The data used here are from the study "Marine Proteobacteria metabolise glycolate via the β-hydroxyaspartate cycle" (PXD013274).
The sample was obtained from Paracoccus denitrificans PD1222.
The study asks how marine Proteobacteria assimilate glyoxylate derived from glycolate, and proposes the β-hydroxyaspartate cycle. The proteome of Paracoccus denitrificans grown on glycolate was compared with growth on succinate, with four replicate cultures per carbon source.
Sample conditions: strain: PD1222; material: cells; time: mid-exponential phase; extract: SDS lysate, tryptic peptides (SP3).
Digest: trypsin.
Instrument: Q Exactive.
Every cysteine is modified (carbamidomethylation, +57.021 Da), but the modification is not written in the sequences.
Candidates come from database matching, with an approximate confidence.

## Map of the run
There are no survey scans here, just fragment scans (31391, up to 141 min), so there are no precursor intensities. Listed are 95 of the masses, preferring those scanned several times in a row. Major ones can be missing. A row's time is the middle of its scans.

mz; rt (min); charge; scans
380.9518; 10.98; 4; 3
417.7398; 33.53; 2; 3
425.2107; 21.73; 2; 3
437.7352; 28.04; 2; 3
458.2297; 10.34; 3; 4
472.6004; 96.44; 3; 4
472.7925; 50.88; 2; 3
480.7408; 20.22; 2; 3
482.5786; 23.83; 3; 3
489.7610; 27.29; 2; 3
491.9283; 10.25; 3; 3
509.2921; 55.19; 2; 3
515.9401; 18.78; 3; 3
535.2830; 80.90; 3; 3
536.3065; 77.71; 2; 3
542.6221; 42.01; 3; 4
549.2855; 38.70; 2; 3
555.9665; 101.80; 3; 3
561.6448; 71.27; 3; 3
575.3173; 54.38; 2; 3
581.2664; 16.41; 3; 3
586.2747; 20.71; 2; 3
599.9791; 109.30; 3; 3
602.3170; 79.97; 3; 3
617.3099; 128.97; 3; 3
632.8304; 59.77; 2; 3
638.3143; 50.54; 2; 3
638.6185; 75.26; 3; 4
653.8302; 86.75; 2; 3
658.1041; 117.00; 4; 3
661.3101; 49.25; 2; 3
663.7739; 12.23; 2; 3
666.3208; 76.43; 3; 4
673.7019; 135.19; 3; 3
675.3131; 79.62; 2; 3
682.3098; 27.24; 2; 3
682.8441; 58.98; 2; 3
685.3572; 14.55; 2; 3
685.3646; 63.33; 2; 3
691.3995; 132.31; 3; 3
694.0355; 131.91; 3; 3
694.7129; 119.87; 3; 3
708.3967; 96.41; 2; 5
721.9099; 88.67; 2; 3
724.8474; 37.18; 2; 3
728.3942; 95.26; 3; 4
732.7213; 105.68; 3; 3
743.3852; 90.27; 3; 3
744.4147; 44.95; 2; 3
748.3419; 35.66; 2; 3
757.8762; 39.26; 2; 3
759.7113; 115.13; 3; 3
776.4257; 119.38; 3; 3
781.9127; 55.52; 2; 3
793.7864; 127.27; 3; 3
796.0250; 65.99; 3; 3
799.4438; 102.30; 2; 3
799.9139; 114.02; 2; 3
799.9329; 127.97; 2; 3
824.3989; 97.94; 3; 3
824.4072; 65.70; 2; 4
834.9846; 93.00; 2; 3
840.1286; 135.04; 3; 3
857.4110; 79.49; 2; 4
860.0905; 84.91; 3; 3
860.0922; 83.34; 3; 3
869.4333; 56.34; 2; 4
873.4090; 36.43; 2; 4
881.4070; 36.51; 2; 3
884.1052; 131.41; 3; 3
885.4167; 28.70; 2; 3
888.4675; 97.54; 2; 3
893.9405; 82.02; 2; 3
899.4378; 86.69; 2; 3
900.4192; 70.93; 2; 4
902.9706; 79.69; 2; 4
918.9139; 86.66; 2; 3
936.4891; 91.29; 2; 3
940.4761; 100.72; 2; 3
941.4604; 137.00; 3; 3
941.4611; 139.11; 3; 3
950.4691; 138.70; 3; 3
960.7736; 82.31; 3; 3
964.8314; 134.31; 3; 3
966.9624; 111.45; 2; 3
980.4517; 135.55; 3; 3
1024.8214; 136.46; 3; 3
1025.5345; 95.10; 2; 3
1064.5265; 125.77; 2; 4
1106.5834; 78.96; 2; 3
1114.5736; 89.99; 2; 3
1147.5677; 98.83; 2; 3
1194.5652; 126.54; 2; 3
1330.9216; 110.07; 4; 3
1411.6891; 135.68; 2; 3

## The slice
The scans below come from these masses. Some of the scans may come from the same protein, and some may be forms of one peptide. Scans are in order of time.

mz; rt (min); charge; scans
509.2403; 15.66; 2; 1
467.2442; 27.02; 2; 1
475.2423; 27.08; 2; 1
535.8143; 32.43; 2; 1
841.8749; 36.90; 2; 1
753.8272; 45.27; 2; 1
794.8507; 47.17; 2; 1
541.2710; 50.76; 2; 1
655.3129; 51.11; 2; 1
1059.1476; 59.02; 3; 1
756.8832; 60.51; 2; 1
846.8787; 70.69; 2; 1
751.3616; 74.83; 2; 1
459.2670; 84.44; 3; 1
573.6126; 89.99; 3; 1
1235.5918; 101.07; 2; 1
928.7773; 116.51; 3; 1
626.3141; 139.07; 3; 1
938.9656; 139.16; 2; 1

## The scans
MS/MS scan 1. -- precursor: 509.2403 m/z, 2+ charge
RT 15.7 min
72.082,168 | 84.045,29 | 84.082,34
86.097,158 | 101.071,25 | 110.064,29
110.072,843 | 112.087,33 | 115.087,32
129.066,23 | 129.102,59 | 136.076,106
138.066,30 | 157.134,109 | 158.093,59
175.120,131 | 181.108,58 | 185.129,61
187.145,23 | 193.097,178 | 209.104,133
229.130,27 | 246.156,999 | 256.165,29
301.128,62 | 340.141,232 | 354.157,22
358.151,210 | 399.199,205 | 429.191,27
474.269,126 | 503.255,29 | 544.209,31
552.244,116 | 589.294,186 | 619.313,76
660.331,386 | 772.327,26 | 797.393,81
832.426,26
Best candidate: GYHADIDAR
Certainty: 99%
Close rivals: none
Source protein: Transcriptional regulator, AsnC family (Pden_2209, A1B457)
Annotation:
- L/I immonium, 86.097
- H immonium, 110.072
- R-NH3 immonium, 112.087
- Y immonium, 136.076
- y1-NH3, 158.093
- y1, 175.120
- internal HA-CO, 181.108
- a2, 193.097
- internal HA, 209.104
- y2-NH3, 229.130
- y2, 246.156
- internal YH, 301.128
- b3-H2O, 340.141
- b3, 358.151
- y7^2, 399.199
- b4, 429.191
- y4, 474.269
- b5, 544.209
- y5, 589.294
- y6, 660.331
- b7, 772.327
- y7, 797.393

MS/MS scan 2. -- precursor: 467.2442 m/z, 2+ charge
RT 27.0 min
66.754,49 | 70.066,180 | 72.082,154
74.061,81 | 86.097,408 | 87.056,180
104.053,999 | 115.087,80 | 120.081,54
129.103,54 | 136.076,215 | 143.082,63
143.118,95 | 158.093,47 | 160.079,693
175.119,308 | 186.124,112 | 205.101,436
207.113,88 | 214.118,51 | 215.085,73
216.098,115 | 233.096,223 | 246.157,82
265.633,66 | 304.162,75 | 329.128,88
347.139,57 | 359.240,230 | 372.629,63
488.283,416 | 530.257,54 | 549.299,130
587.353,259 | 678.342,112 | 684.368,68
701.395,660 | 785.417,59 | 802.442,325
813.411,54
Best candidate: MTNVELAR
Certainty: 99%
Close rivals: none
Source protein: Transcriptional regulator, AsnC family (Pden_2209, A1B457)
Annotation:
- V immonium, 72.082
- T immonium, 74.061
- L/I immonium, 86.097
- N immonium, 87.056
- M immonium, 104.053
- y1-NH3, 158.093
- y1, 175.119
- internal NV-CO, 186.124
- a2, 205.101
- internal NV, 214.118
- b2-H2O, 215.085
- internal TN, 216.098
- b2, 233.096
- y2, 246.157
- b3-H2O, 329.128
- b3, 347.139
- y3, 359.240
- y4, 488.283
- y5, 587.353
- y6-NH3, 684.368
- y6, 701.395
- y7-NH3, 785.417
- y7, 802.442

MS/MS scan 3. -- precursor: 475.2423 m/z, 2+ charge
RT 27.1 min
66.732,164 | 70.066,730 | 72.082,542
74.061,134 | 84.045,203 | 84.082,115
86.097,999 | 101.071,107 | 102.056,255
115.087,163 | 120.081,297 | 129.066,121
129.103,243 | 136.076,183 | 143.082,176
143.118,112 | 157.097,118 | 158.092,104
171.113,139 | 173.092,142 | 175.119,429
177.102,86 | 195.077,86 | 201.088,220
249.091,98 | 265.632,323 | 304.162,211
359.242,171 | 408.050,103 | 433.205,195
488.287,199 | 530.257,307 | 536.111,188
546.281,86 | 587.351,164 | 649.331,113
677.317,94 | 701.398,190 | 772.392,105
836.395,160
Against scan 2, the neutral mass is about 16.00 Da heavier. Shared peaks include that scan's y1, y3, y4, y5 and y6. Shifted by that mass: that scan's b2 to 249.091.
Best candidate: M(+15.99)TNVELAR
Certainty: 99%
Close rivals: none
Source protein: Transcriptional regulator, AsnC family (Pden_2209, A1B457)
Annotation:
- V immonium, 72.082
- T immonium, 74.061
- E-H2O immonium, 84.045
- L/I immonium, 86.097
- E immonium, 102.056
- y1-NH3, 158.092
- y1, 175.119
- b2, 249.091
- y3, 359.242
- y4, 488.287
- y5, 587.351
- y6, 701.398

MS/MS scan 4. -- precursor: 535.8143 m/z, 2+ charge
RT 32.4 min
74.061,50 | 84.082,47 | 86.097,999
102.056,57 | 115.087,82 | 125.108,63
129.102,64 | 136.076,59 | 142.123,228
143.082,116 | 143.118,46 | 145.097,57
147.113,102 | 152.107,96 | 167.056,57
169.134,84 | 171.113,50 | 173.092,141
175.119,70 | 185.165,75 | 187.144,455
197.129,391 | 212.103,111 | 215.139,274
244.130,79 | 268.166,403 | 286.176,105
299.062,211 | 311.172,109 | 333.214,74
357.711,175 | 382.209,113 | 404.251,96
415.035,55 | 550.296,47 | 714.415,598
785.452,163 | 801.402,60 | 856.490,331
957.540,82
Best candidate: LTAAPNVASVK
Certainty: 99%
Close rivals: none
Source protein: Transcriptional regulator, AsnC family (Pden_2209, A1B457)
Annotation:
- T immonium, 74.061
- K-NH3 immonium, 84.082
- L/I immonium, 86.097
- internal AA-CO, 115.087
- y1-H2O, 129.102
- internal AA, 143.082
- internal VA-CO, 143.118
- internal TA-CO, 145.097
- y1, 147.113
- internal VA, 171.113
- internal TA, 173.092
- a2, 187.144
- b2-H2O, 197.129
- internal PN, 212.103
- b2, 215.139
- internal TAA, 244.130
- b3-H2O, 268.166
- b3, 286.176
- internal PNV, 311.172
- y3, 333.214
- y7^2, 357.711
- internal APNV, 382.209
- y4, 404.251
- b6-H2O, 550.296
- y7, 714.415
- y8, 785.452
- y9, 856.490
- y10, 957.540

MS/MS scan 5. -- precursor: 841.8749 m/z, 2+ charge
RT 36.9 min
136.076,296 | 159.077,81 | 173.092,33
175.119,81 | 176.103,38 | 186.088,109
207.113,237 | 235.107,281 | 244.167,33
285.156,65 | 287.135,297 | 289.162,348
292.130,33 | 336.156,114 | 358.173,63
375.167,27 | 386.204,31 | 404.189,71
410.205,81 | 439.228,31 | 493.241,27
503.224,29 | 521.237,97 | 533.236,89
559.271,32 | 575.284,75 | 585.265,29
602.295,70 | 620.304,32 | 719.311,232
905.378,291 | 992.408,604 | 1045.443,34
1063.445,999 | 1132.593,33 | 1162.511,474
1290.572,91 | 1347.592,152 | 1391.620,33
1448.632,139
Best candidate: YATGQVASGEWEDNR
Certainty: 99%
Close rivals: none
Source protein: MORN repeat-containing protein (Pden_0854, A1B0C2)
Annotation:
- Y immonium, 136.076
- internal TG, 159.077
- internal AT, 173.092
- y1, 175.119
- internal GQ, 186.088
- a2, 207.113
- b2, 235.107
- internal GQV, 285.156
- internal TGQ, 287.135
- y2, 289.162
- b3, 336.156
- internal ATGQ, 358.173
- b4-H2O, 375.167
- internal TGQV, 386.204
- y3, 404.189
- a5, 493.241
- b5-H2O, 503.224
- b5, 521.237
- y4, 533.236
- b6-H2O, 602.295
- b6, 620.304
- y5, 719.311
- y7, 905.378
- y8, 992.408
- y9-H2O, 1045.443
- y9, 1063.445
- y10, 1162.511
- y11, 1290.572
- y12, 1347.592
- y13, 1448.632

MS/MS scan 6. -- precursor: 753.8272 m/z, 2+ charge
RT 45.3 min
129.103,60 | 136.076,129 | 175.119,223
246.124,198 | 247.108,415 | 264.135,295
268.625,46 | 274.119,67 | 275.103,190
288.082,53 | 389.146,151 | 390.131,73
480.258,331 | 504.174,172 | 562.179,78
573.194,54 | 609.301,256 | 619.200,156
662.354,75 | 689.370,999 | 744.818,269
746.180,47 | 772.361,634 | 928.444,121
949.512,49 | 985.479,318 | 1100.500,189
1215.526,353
Best candidate: QYDDGGVYEGTFR
Certainty: 99%
Close rivals: none
Source protein: MORN repeat-containing protein (Pden_0854, A1B0C2)
Annotation:
- Y immonium, 136.076
- y1, 175.119
- a2, 264.135
- b2-H2O, 274.119
- b2-NH3, 275.103
- internal DDG, 288.082
- b3-H2O, 389.146
- b3-NH3, 390.131
- y4, 480.258
- b4-H2O, 504.174
- b5-NH3, 562.179
- y5, 609.301
- b6-NH3, 619.200
- precursor-H2O^2, 744.818
- y6, 772.361
- y8, 928.444
- y9, 985.479
- y10, 1100.500
- y11, 1215.526

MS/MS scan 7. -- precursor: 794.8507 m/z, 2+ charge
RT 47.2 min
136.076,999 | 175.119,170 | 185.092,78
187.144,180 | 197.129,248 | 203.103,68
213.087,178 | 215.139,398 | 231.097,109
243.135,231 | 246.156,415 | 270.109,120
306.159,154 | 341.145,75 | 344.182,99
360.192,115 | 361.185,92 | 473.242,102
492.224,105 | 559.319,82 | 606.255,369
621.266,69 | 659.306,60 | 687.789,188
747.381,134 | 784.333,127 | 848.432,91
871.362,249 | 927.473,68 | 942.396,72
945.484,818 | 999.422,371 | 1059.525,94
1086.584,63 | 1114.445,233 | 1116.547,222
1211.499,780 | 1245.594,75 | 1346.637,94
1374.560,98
Best candidate: ITYPDGASYEGEMR
Certainty: 99%
Close rivals: none
Source protein: MORN repeat-containing protein (Pden_0854, A1B0C2)
Annotation:
- Y immonium, 136.076
- y1, 175.119
- internal PD-CO, 185.092
- a2, 187.144
- b2-H2O, 197.129
- internal PD, 213.087
- b2, 215.139
- internal PDG, 270.109
- y2, 306.159
- internal PDGA, 341.145
- b3-H2O, 360.192
- y4, 492.224
- y11^2, 606.255
- y5, 621.266
- y12^2, 687.789
- y6, 784.333
- y7, 871.362
- y8, 942.396
- y9, 999.422
- y10, 1114.445
- y11, 1211.499
- y12, 1374.560
Looks chimeric with: IETEGNPTGMVVDAR/2 at m/z 794.89, with b2 243.135, y2 246.156, b3 344.182, y3 361.185, y5 559.319, y7 747.381, y8 848.432, y9 945.484, y10 1059.525, y11 1116.547, y12 1245.594, y13 1346.637

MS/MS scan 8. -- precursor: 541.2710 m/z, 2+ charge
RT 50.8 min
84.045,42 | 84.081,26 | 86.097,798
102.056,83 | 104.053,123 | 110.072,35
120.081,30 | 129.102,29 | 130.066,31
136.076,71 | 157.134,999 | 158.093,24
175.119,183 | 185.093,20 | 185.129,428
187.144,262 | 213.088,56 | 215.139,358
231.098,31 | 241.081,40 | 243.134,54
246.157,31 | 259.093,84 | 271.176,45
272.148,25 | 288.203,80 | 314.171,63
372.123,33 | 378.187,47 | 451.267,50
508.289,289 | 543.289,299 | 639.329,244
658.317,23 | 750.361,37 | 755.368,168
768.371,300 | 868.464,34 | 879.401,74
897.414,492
Best candidate: ALEEMGYIR
Certainty: 99%
Close rivals: none
Source protein: Transcriptional regulator, AsnC family (Pden_2209, A1B457)
Annotation:
- E-H2O immonium, 84.045
- L/I immonium, 86.097
- E immonium, 102.056
- M immonium, 104.053
- Y immonium, 136.076
- a2, 157.134
- y1-NH3, 158.093
- y1, 175.119
- b2, 185.129
- internal LE-CO, 215.139
- internal EE-CO, 231.098
- internal EE-H2O, 241.081
- internal LE, 243.134
- internal EE, 259.093
- y2-NH3, 271.176
- y2, 288.203
- b3, 314.171
- y3, 451.267
- y4, 508.289
- y5, 639.329
- y6-H2O, 750.361
- y6, 768.371
- y7-H2O, 879.401
- y7, 897.414

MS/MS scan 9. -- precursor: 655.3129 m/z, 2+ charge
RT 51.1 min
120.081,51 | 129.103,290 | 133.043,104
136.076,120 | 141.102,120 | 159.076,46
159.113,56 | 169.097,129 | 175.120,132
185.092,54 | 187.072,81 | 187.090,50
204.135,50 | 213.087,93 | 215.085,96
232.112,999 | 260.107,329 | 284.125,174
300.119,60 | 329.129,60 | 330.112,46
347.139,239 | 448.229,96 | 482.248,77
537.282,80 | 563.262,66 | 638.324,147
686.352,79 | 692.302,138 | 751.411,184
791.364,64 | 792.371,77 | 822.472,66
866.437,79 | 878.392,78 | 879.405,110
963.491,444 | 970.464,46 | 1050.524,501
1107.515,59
Best candidate: CVSPDLTSFQR
Certainty: 99%
Close rivals: none
Source protein: Transcriptional regulator, AsnC family (Pden_2209, A1B457)
Annotation:
- F immonium, 120.081
- a1, 133.043
- y1, 175.120
- internal SP, 185.092
- internal PD, 213.087
- a2, 232.112
- b2, 260.107
- internal SPD, 300.119
- b3-H2O, 329.129
- b3, 347.139
- y8^2, 482.248
- y4, 537.282
- y5, 638.324
- y6, 751.411
- y7, 866.437
- y8, 963.491
- y9, 1050.524
Looks chimeric with: LKDSGGQPADLSVEDSWR/3 at m/z 653.99, with y3 448.229, b7 686.352, y5 692.302, y6 791.364

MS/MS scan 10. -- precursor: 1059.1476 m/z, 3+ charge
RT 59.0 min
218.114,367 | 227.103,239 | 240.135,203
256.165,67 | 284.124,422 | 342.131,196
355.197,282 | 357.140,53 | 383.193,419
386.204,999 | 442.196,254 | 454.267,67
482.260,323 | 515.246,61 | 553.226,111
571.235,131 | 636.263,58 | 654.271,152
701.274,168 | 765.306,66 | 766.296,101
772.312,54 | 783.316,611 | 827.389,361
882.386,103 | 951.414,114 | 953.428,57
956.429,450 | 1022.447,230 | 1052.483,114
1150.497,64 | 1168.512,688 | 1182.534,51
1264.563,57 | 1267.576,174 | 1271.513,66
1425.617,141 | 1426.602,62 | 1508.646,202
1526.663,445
Best candidate: LAAPSGDSQEPEDGATPEGVVPDEPSQEPAAQ
Certainty: 90%
Close rivals: none
Source protein: MORN repeat-containing protein (Pden_0854, A1B0C2)
Annotation:
- y2, 218.114
- internal EP, 227.103
- internal AAP, 240.135
- b3, 256.165
- internal PEG, 284.124
- internal PED, 342.131
- internal PSGD, 357.140
- internal PEGV, 383.193
- y4, 386.204
- internal SQEP, 442.196
- internal PEGVV, 482.260
- y5, 515.246
- internal PEDGAT, 571.235
- internal PDEPSQ, 654.271
- b9, 827.389
- b10, 956.429
- y11-H2O, 1150.497
- y11, 1168.512
- b12, 1182.534
- y12, 1267.576
- b15, 1425.617
- b16-H2O, 1508.646
- b16, 1526.663

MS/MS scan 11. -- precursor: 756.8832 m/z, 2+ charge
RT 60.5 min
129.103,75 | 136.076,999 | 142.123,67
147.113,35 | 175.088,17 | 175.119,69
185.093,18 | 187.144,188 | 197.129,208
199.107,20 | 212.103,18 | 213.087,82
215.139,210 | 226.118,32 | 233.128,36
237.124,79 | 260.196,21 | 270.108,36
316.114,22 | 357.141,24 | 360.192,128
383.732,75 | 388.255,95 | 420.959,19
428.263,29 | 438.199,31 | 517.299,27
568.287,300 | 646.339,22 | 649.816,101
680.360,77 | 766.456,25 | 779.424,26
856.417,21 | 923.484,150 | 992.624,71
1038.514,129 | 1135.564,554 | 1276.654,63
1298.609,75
Best candidate: ITYPDGSVYEGALK
Certainty: 99%
Close rivals: none
Source protein: MORN repeat-containing protein (Pden_0854, A1B0C2)
Annotation:
- y1-H2O, 129.103
- Y immonium, 136.076
- y1, 147.113
- internal PD-CO, 185.093
- a2, 187.144
- b2-H2O, 197.129
- internal PD, 213.087
- b2, 215.139
- y2, 260.196
- internal PDG, 270.108
- internal PDGS, 357.141
- b3-H2O, 360.192
- y4, 388.255
- y5, 517.299
- y11^2, 568.287
- y12^2, 649.816
- y6, 680.360
- y7, 779.424
- y9, 923.484
- y10, 1038.514
- y11, 1135.564
- y12, 1298.609

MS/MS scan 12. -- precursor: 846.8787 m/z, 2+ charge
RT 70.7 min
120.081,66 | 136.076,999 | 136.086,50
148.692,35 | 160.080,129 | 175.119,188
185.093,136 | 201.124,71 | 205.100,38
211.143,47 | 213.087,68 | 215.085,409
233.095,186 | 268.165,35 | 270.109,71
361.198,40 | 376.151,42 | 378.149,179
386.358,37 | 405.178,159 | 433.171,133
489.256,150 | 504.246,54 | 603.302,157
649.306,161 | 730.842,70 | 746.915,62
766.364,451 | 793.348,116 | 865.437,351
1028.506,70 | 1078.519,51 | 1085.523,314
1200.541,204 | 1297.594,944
Best candidate: MTYPDGYVYNGAWR
Certainty: 99%
Close rivals: none
Source protein: MORN repeat-containing protein (Pden_0854, A1B0C2)
Annotation:
- Y immonium, 136.076
- y1, 175.119
- internal PD-CO, 185.093
- a2, 205.100
- internal PD, 213.087
- b2-H2O, 215.085
- b2, 233.095
- internal PDG, 270.109
- y2, 361.198
- internal YPD, 376.151
- b3-H2O, 378.149
- internal YPDG, 433.171
- y4, 489.256
- y5, 603.302
- y11^2, 649.306
- y12^2, 730.842
- y6, 766.364
- y7, 865.437
- y8, 1028.506
- y9, 1085.523
- y10, 1200.541
- y11, 1297.594

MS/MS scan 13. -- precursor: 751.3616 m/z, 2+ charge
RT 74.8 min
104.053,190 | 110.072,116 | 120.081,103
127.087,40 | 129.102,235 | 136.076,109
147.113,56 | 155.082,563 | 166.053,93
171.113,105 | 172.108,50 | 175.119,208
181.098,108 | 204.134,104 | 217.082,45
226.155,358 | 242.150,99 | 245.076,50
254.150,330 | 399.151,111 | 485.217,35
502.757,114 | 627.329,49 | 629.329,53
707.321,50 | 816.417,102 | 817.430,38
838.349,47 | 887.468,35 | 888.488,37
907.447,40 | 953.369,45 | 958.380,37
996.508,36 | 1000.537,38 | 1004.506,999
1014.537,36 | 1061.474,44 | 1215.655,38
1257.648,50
Best candidate: DEPGVPFEVVEER
Certainty: 90%
Close rivals: none
Source protein: Transcriptional regulator, AsnC family (Pden_2209, A1B457)
Annotation:
- F immonium, 120.081
- y1, 175.119
- a2, 217.082
- b2, 245.076
- internal PGV, 254.150
- b4, 399.151
- y8^2, 502.757
- y11^2, 629.329
- y7, 907.447
- y8, 1004.506
- y11, 1257.648

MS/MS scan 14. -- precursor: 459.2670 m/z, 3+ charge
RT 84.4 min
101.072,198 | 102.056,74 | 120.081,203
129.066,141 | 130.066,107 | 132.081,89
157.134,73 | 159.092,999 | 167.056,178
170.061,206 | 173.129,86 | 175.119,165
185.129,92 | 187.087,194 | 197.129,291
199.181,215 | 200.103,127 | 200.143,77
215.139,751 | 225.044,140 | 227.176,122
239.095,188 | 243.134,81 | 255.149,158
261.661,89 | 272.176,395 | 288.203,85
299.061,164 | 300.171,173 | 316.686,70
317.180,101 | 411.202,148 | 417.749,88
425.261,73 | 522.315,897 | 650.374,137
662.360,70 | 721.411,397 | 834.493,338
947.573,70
Best candidate: EIWLLAQPHLR
Certainty: 99%
Close rivals: none
Source protein: Mau operon transcriptional activator (mauR, P52685)
Annotation:
- Q immonium, 101.072
- a1, 102.056
- internal LA-CO, 157.134
- W immonium, 159.092
- y1, 175.119
- internal LA, 185.129
- internal LL-CO, 199.181
- internal AQ, 200.103
- a2, 215.139
- internal LL, 227.176
- b2, 243.134
- y4^2, 261.661
- internal IW-CO, 272.176
- y2, 288.203
- internal IW, 300.171
- y5-NH3^2, 317.180
- b3-H2O, 411.202
- y7^2, 417.749
- y3, 425.261
- y4, 522.315
- y5, 650.374
- y6, 721.411
- y7, 834.493
- y8, 947.573

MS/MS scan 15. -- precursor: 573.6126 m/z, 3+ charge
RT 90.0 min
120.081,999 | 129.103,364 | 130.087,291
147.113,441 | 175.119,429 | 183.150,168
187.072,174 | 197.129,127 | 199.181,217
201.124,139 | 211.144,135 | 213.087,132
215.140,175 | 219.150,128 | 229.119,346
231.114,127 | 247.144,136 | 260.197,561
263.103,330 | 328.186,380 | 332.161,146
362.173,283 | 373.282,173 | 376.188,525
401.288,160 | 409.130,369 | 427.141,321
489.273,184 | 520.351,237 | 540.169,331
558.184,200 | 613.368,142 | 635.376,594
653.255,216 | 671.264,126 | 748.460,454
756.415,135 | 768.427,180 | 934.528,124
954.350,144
Best candidate: ECHMLNGEIDFILK
Certainty: 99%
Close rivals: none
Source protein: Transcriptional regulator, AsnC family (Pden_2209, A1B457)
Annotation:
- F immonium, 120.081
- y1-H2O, 129.103
- y1-NH3, 130.087
- y1, 147.113
- internal GE, 187.072
- internal ID-CO, 201.124
- internal ID, 229.119
- y2, 260.197
- internal DF, 263.103
- y3, 373.282
- internal IDF, 376.188
- b3-H2O, 409.130
- b3, 427.141
- internal IDFI, 489.273
- y4, 520.351
- b4-H2O, 540.169
- b4, 558.184
- y5, 635.376
- b5-H2O, 653.255
- b5, 671.264
- y6, 748.460
- y8, 934.528
- b8-NH3, 954.350

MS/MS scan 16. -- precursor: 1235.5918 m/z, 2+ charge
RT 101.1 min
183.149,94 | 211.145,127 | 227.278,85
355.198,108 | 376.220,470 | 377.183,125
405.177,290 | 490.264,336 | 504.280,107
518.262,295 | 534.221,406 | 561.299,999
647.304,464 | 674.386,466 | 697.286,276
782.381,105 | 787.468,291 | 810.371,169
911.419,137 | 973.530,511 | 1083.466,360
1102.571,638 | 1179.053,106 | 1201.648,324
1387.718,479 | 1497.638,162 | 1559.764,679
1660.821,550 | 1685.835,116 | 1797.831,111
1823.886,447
Best candidate: LPSGYEYTGDWVEGEILGQGTAK
Certainty: 99%
Close rivals: none
Source protein: MORN repeat-containing protein (Pden_0854, A1B0C2)
Annotation:
- a2, 183.149
- b2, 211.145
- b4, 355.198
- y4, 376.220
- internal PSGY, 405.177
- a5, 490.264
- y5, 504.280
- b5, 518.262
- internal PSGYE, 534.221
- y6, 561.299
- b6, 647.304
- y7, 674.386
- internal PSGYEY, 697.286
- y8, 787.468
- b7, 810.371
- b8, 911.419
- y10, 973.530
- b10, 1083.466
- y11, 1102.571
- y22^2, 1179.053
- y12, 1201.648
- y13, 1387.718
- y15, 1559.764
- y16, 1660.821
- y17, 1823.886

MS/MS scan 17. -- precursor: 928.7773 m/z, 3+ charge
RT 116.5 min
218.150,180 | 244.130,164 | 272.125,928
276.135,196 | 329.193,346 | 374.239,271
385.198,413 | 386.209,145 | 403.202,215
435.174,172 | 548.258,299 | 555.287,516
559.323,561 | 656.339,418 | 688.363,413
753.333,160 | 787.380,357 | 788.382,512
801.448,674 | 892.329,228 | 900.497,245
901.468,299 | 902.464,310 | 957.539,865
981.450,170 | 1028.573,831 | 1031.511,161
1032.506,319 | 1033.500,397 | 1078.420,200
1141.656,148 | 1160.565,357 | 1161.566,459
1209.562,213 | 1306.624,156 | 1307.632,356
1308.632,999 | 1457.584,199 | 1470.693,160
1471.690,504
Best candidate: GMITYPDGASYDGEWIAGVIEGQGVAK
Certainty: 90%
Close rivals: none
Source protein: MORN repeat-containing protein (Pden_0854, A1B0C2)
Annotation:
- y2, 218.150
- y4, 374.239
- b4, 403.202
- b5-H2O, 548.258
- y6, 559.323
- y7, 688.363
- y8, 801.448
- y10, 957.539
- y11, 1028.573
- y12, 1141.656
- b14, 1457.584
Looks chimeric with: DGVLYFQMIMTPEGPR/2 at m/z 927.45, with b3 272.125, y3 329.193, y5 555.287, y6 656.339, y7 787.380, y11 1306.624

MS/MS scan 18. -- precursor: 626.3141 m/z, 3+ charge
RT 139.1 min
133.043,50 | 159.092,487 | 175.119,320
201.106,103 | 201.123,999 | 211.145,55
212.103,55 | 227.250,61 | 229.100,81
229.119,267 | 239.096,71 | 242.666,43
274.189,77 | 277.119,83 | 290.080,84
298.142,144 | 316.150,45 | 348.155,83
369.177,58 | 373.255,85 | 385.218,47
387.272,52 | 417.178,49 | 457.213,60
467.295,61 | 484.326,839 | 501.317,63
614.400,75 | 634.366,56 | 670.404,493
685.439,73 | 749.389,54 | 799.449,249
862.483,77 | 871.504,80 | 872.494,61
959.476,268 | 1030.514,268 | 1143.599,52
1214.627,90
Best candidate: DLSAFEALACEWPLVR
Certainty: 99%
Close rivals: none
Source protein: Transcriptional regulator, AsnC family (Pden_2209, A1B457)
Annotation:
- C(cam) immonium, 133.043
- W immonium, 159.092
- y1, 175.119
- a2, 201.123
- internal PL, 211.145
- b2, 229.119
- y4^2, 242.666
- y2, 274.189
- internal FE, 277.119
- internal CE, 290.080
- b3-H2O, 298.142
- b3, 316.150
- internal AFE, 348.155
- b4-H2O, 369.177
- y3, 387.272
- y4-NH3, 467.295
- y4, 484.326
- y5, 670.404
- y6, 799.449
- y7, 959.476
- y8, 1030.514
- y9, 1143.599
- y10, 1214.627
Looks chimeric with: NGIHIVDLTQTVPMLDAALQVVR/4 at m/z 626.60, with y3 373.255, y4 501.317, y5 614.400, b6 634.366, y6 685.439, b7 749.389, b8 862.483, y8 871.504

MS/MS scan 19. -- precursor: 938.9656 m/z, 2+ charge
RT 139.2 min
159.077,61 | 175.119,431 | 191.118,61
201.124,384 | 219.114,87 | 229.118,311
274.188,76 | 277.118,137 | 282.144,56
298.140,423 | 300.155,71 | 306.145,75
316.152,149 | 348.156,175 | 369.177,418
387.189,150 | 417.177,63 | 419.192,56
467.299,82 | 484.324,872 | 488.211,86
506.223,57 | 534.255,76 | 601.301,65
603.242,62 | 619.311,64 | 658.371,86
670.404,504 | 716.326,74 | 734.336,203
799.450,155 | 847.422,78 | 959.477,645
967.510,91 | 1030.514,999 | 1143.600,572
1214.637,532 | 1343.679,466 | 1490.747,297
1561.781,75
Same neutral mass as scan 18, at another charge and at about the same time. Shared peaks include that scan's y2, y4, y5, y6, y7, y8, y9 and y10.
Best candidate: DLSAFEALACEWPLVR
Certainty: 99%
Close rivals: none
Source protein: Transcriptional regulator, AsnC family (Pden_2209, A1B457)
Annotation:
- internal SA, 159.077
- y1, 175.119
- internal AF-CO, 191.118
- a2, 201.124
- internal AF, 219.114
- b2, 229.118
- y2, 274.188
- internal FE, 277.118
- b3-H2O, 298.140
- internal SAF, 306.145
- b3, 316.152
- internal AFE, 348.156
- b4-H2O, 369.177
- b4, 387.189
- internal AFEA, 419.192
- y4-NH3, 467.299
- y4, 484.324
- b5, 534.255
- y5, 670.404
- b7-H2O, 716.326
- b7, 734.336
- y6, 799.450
- b8, 847.422
- y7, 959.477
- y8, 1030.514
- y9, 1143.600
- y10, 1214.637
- y11, 1343.679
- y12, 1490.747
- y13, 1561.781

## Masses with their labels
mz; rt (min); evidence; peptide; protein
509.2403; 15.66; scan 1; GYHADIDAR; Transcriptional regulator, AsnC family (A1B457)
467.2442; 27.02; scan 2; MTNVELAR; Transcriptional regulator, AsnC family (A1B457)
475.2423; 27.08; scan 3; M(+15.99)TNVELAR; Transcriptional regulator, AsnC family (A1B457)
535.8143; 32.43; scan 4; LTAAPNVASVK; Transcriptional regulator, AsnC family (A1B457)
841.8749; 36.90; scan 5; YATGQVASGEWEDNR; MORN repeat-containing protein (A1B0C2)
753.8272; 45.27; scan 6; QYDDGGVYEGTFR; MORN repeat-containing protein (A1B0C2)
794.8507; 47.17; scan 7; ITYPDGASYEGEMR; MORN repeat-containing protein (A1B0C2)
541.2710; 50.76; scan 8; ALEEMGYIR; Transcriptional regulator, AsnC family (A1B457)
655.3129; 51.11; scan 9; CVSPDLTSFQR; Transcriptional regulator, AsnC family (A1B457)
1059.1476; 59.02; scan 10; LAAPSGDSQEPEDGATPEGVVPDEPSQEPAAQ; MORN repeat-containing protein (A1B0C2)
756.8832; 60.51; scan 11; ITYPDGSVYEGALK; MORN repeat-containing protein (A1B0C2)
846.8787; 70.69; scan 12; MTYPDGYVYNGAWR; MORN repeat-containing protein (A1B0C2)
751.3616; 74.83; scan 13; DEPGVPFEVVEER; Transcriptional regulator, AsnC family (A1B457)
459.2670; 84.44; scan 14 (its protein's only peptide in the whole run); EIWLLAQPHLR; mauR (rests on one peptide)
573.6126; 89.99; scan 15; ECHMLNGEIDFILK; Transcriptional regulator, AsnC family (A1B457)
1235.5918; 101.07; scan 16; LPSGYEYTGDWVEGEILGQGTAK; MORN repeat-containing protein (A1B0C2)
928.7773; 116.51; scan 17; GMITYPDGASYDGEWIAGVIEGQGVAK; MORN repeat-containing protein (A1B0C2)
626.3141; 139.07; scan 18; DLSAFEALACEWPLVR; Transcriptional regulator, AsnC family (A1B457)
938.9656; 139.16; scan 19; DLSAFEALACEWPLVR; Transcriptional regulator, AsnC family (A1B457)

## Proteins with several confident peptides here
- Scans 1, 2, 3, 4, 8, 9, 13, 15, 18 and 19: 8 peptides of Transcriptional regulator, AsnC family (Pden_2209, A1B457). These scans cover residues 23-30, 45-62, 83-123, 129-139 and 149-161 of its 166 residues.
- Scans 5, 6, 7, 10, 11, 12, 16 and 17: 8 peptides of MORN repeat-containing protein (Pden_0854, A1B0C2). These scans cover residues 27-39, 51-73, 164-177, 279-292, 300-326, 348-361 and 442-488 of its 488 residues.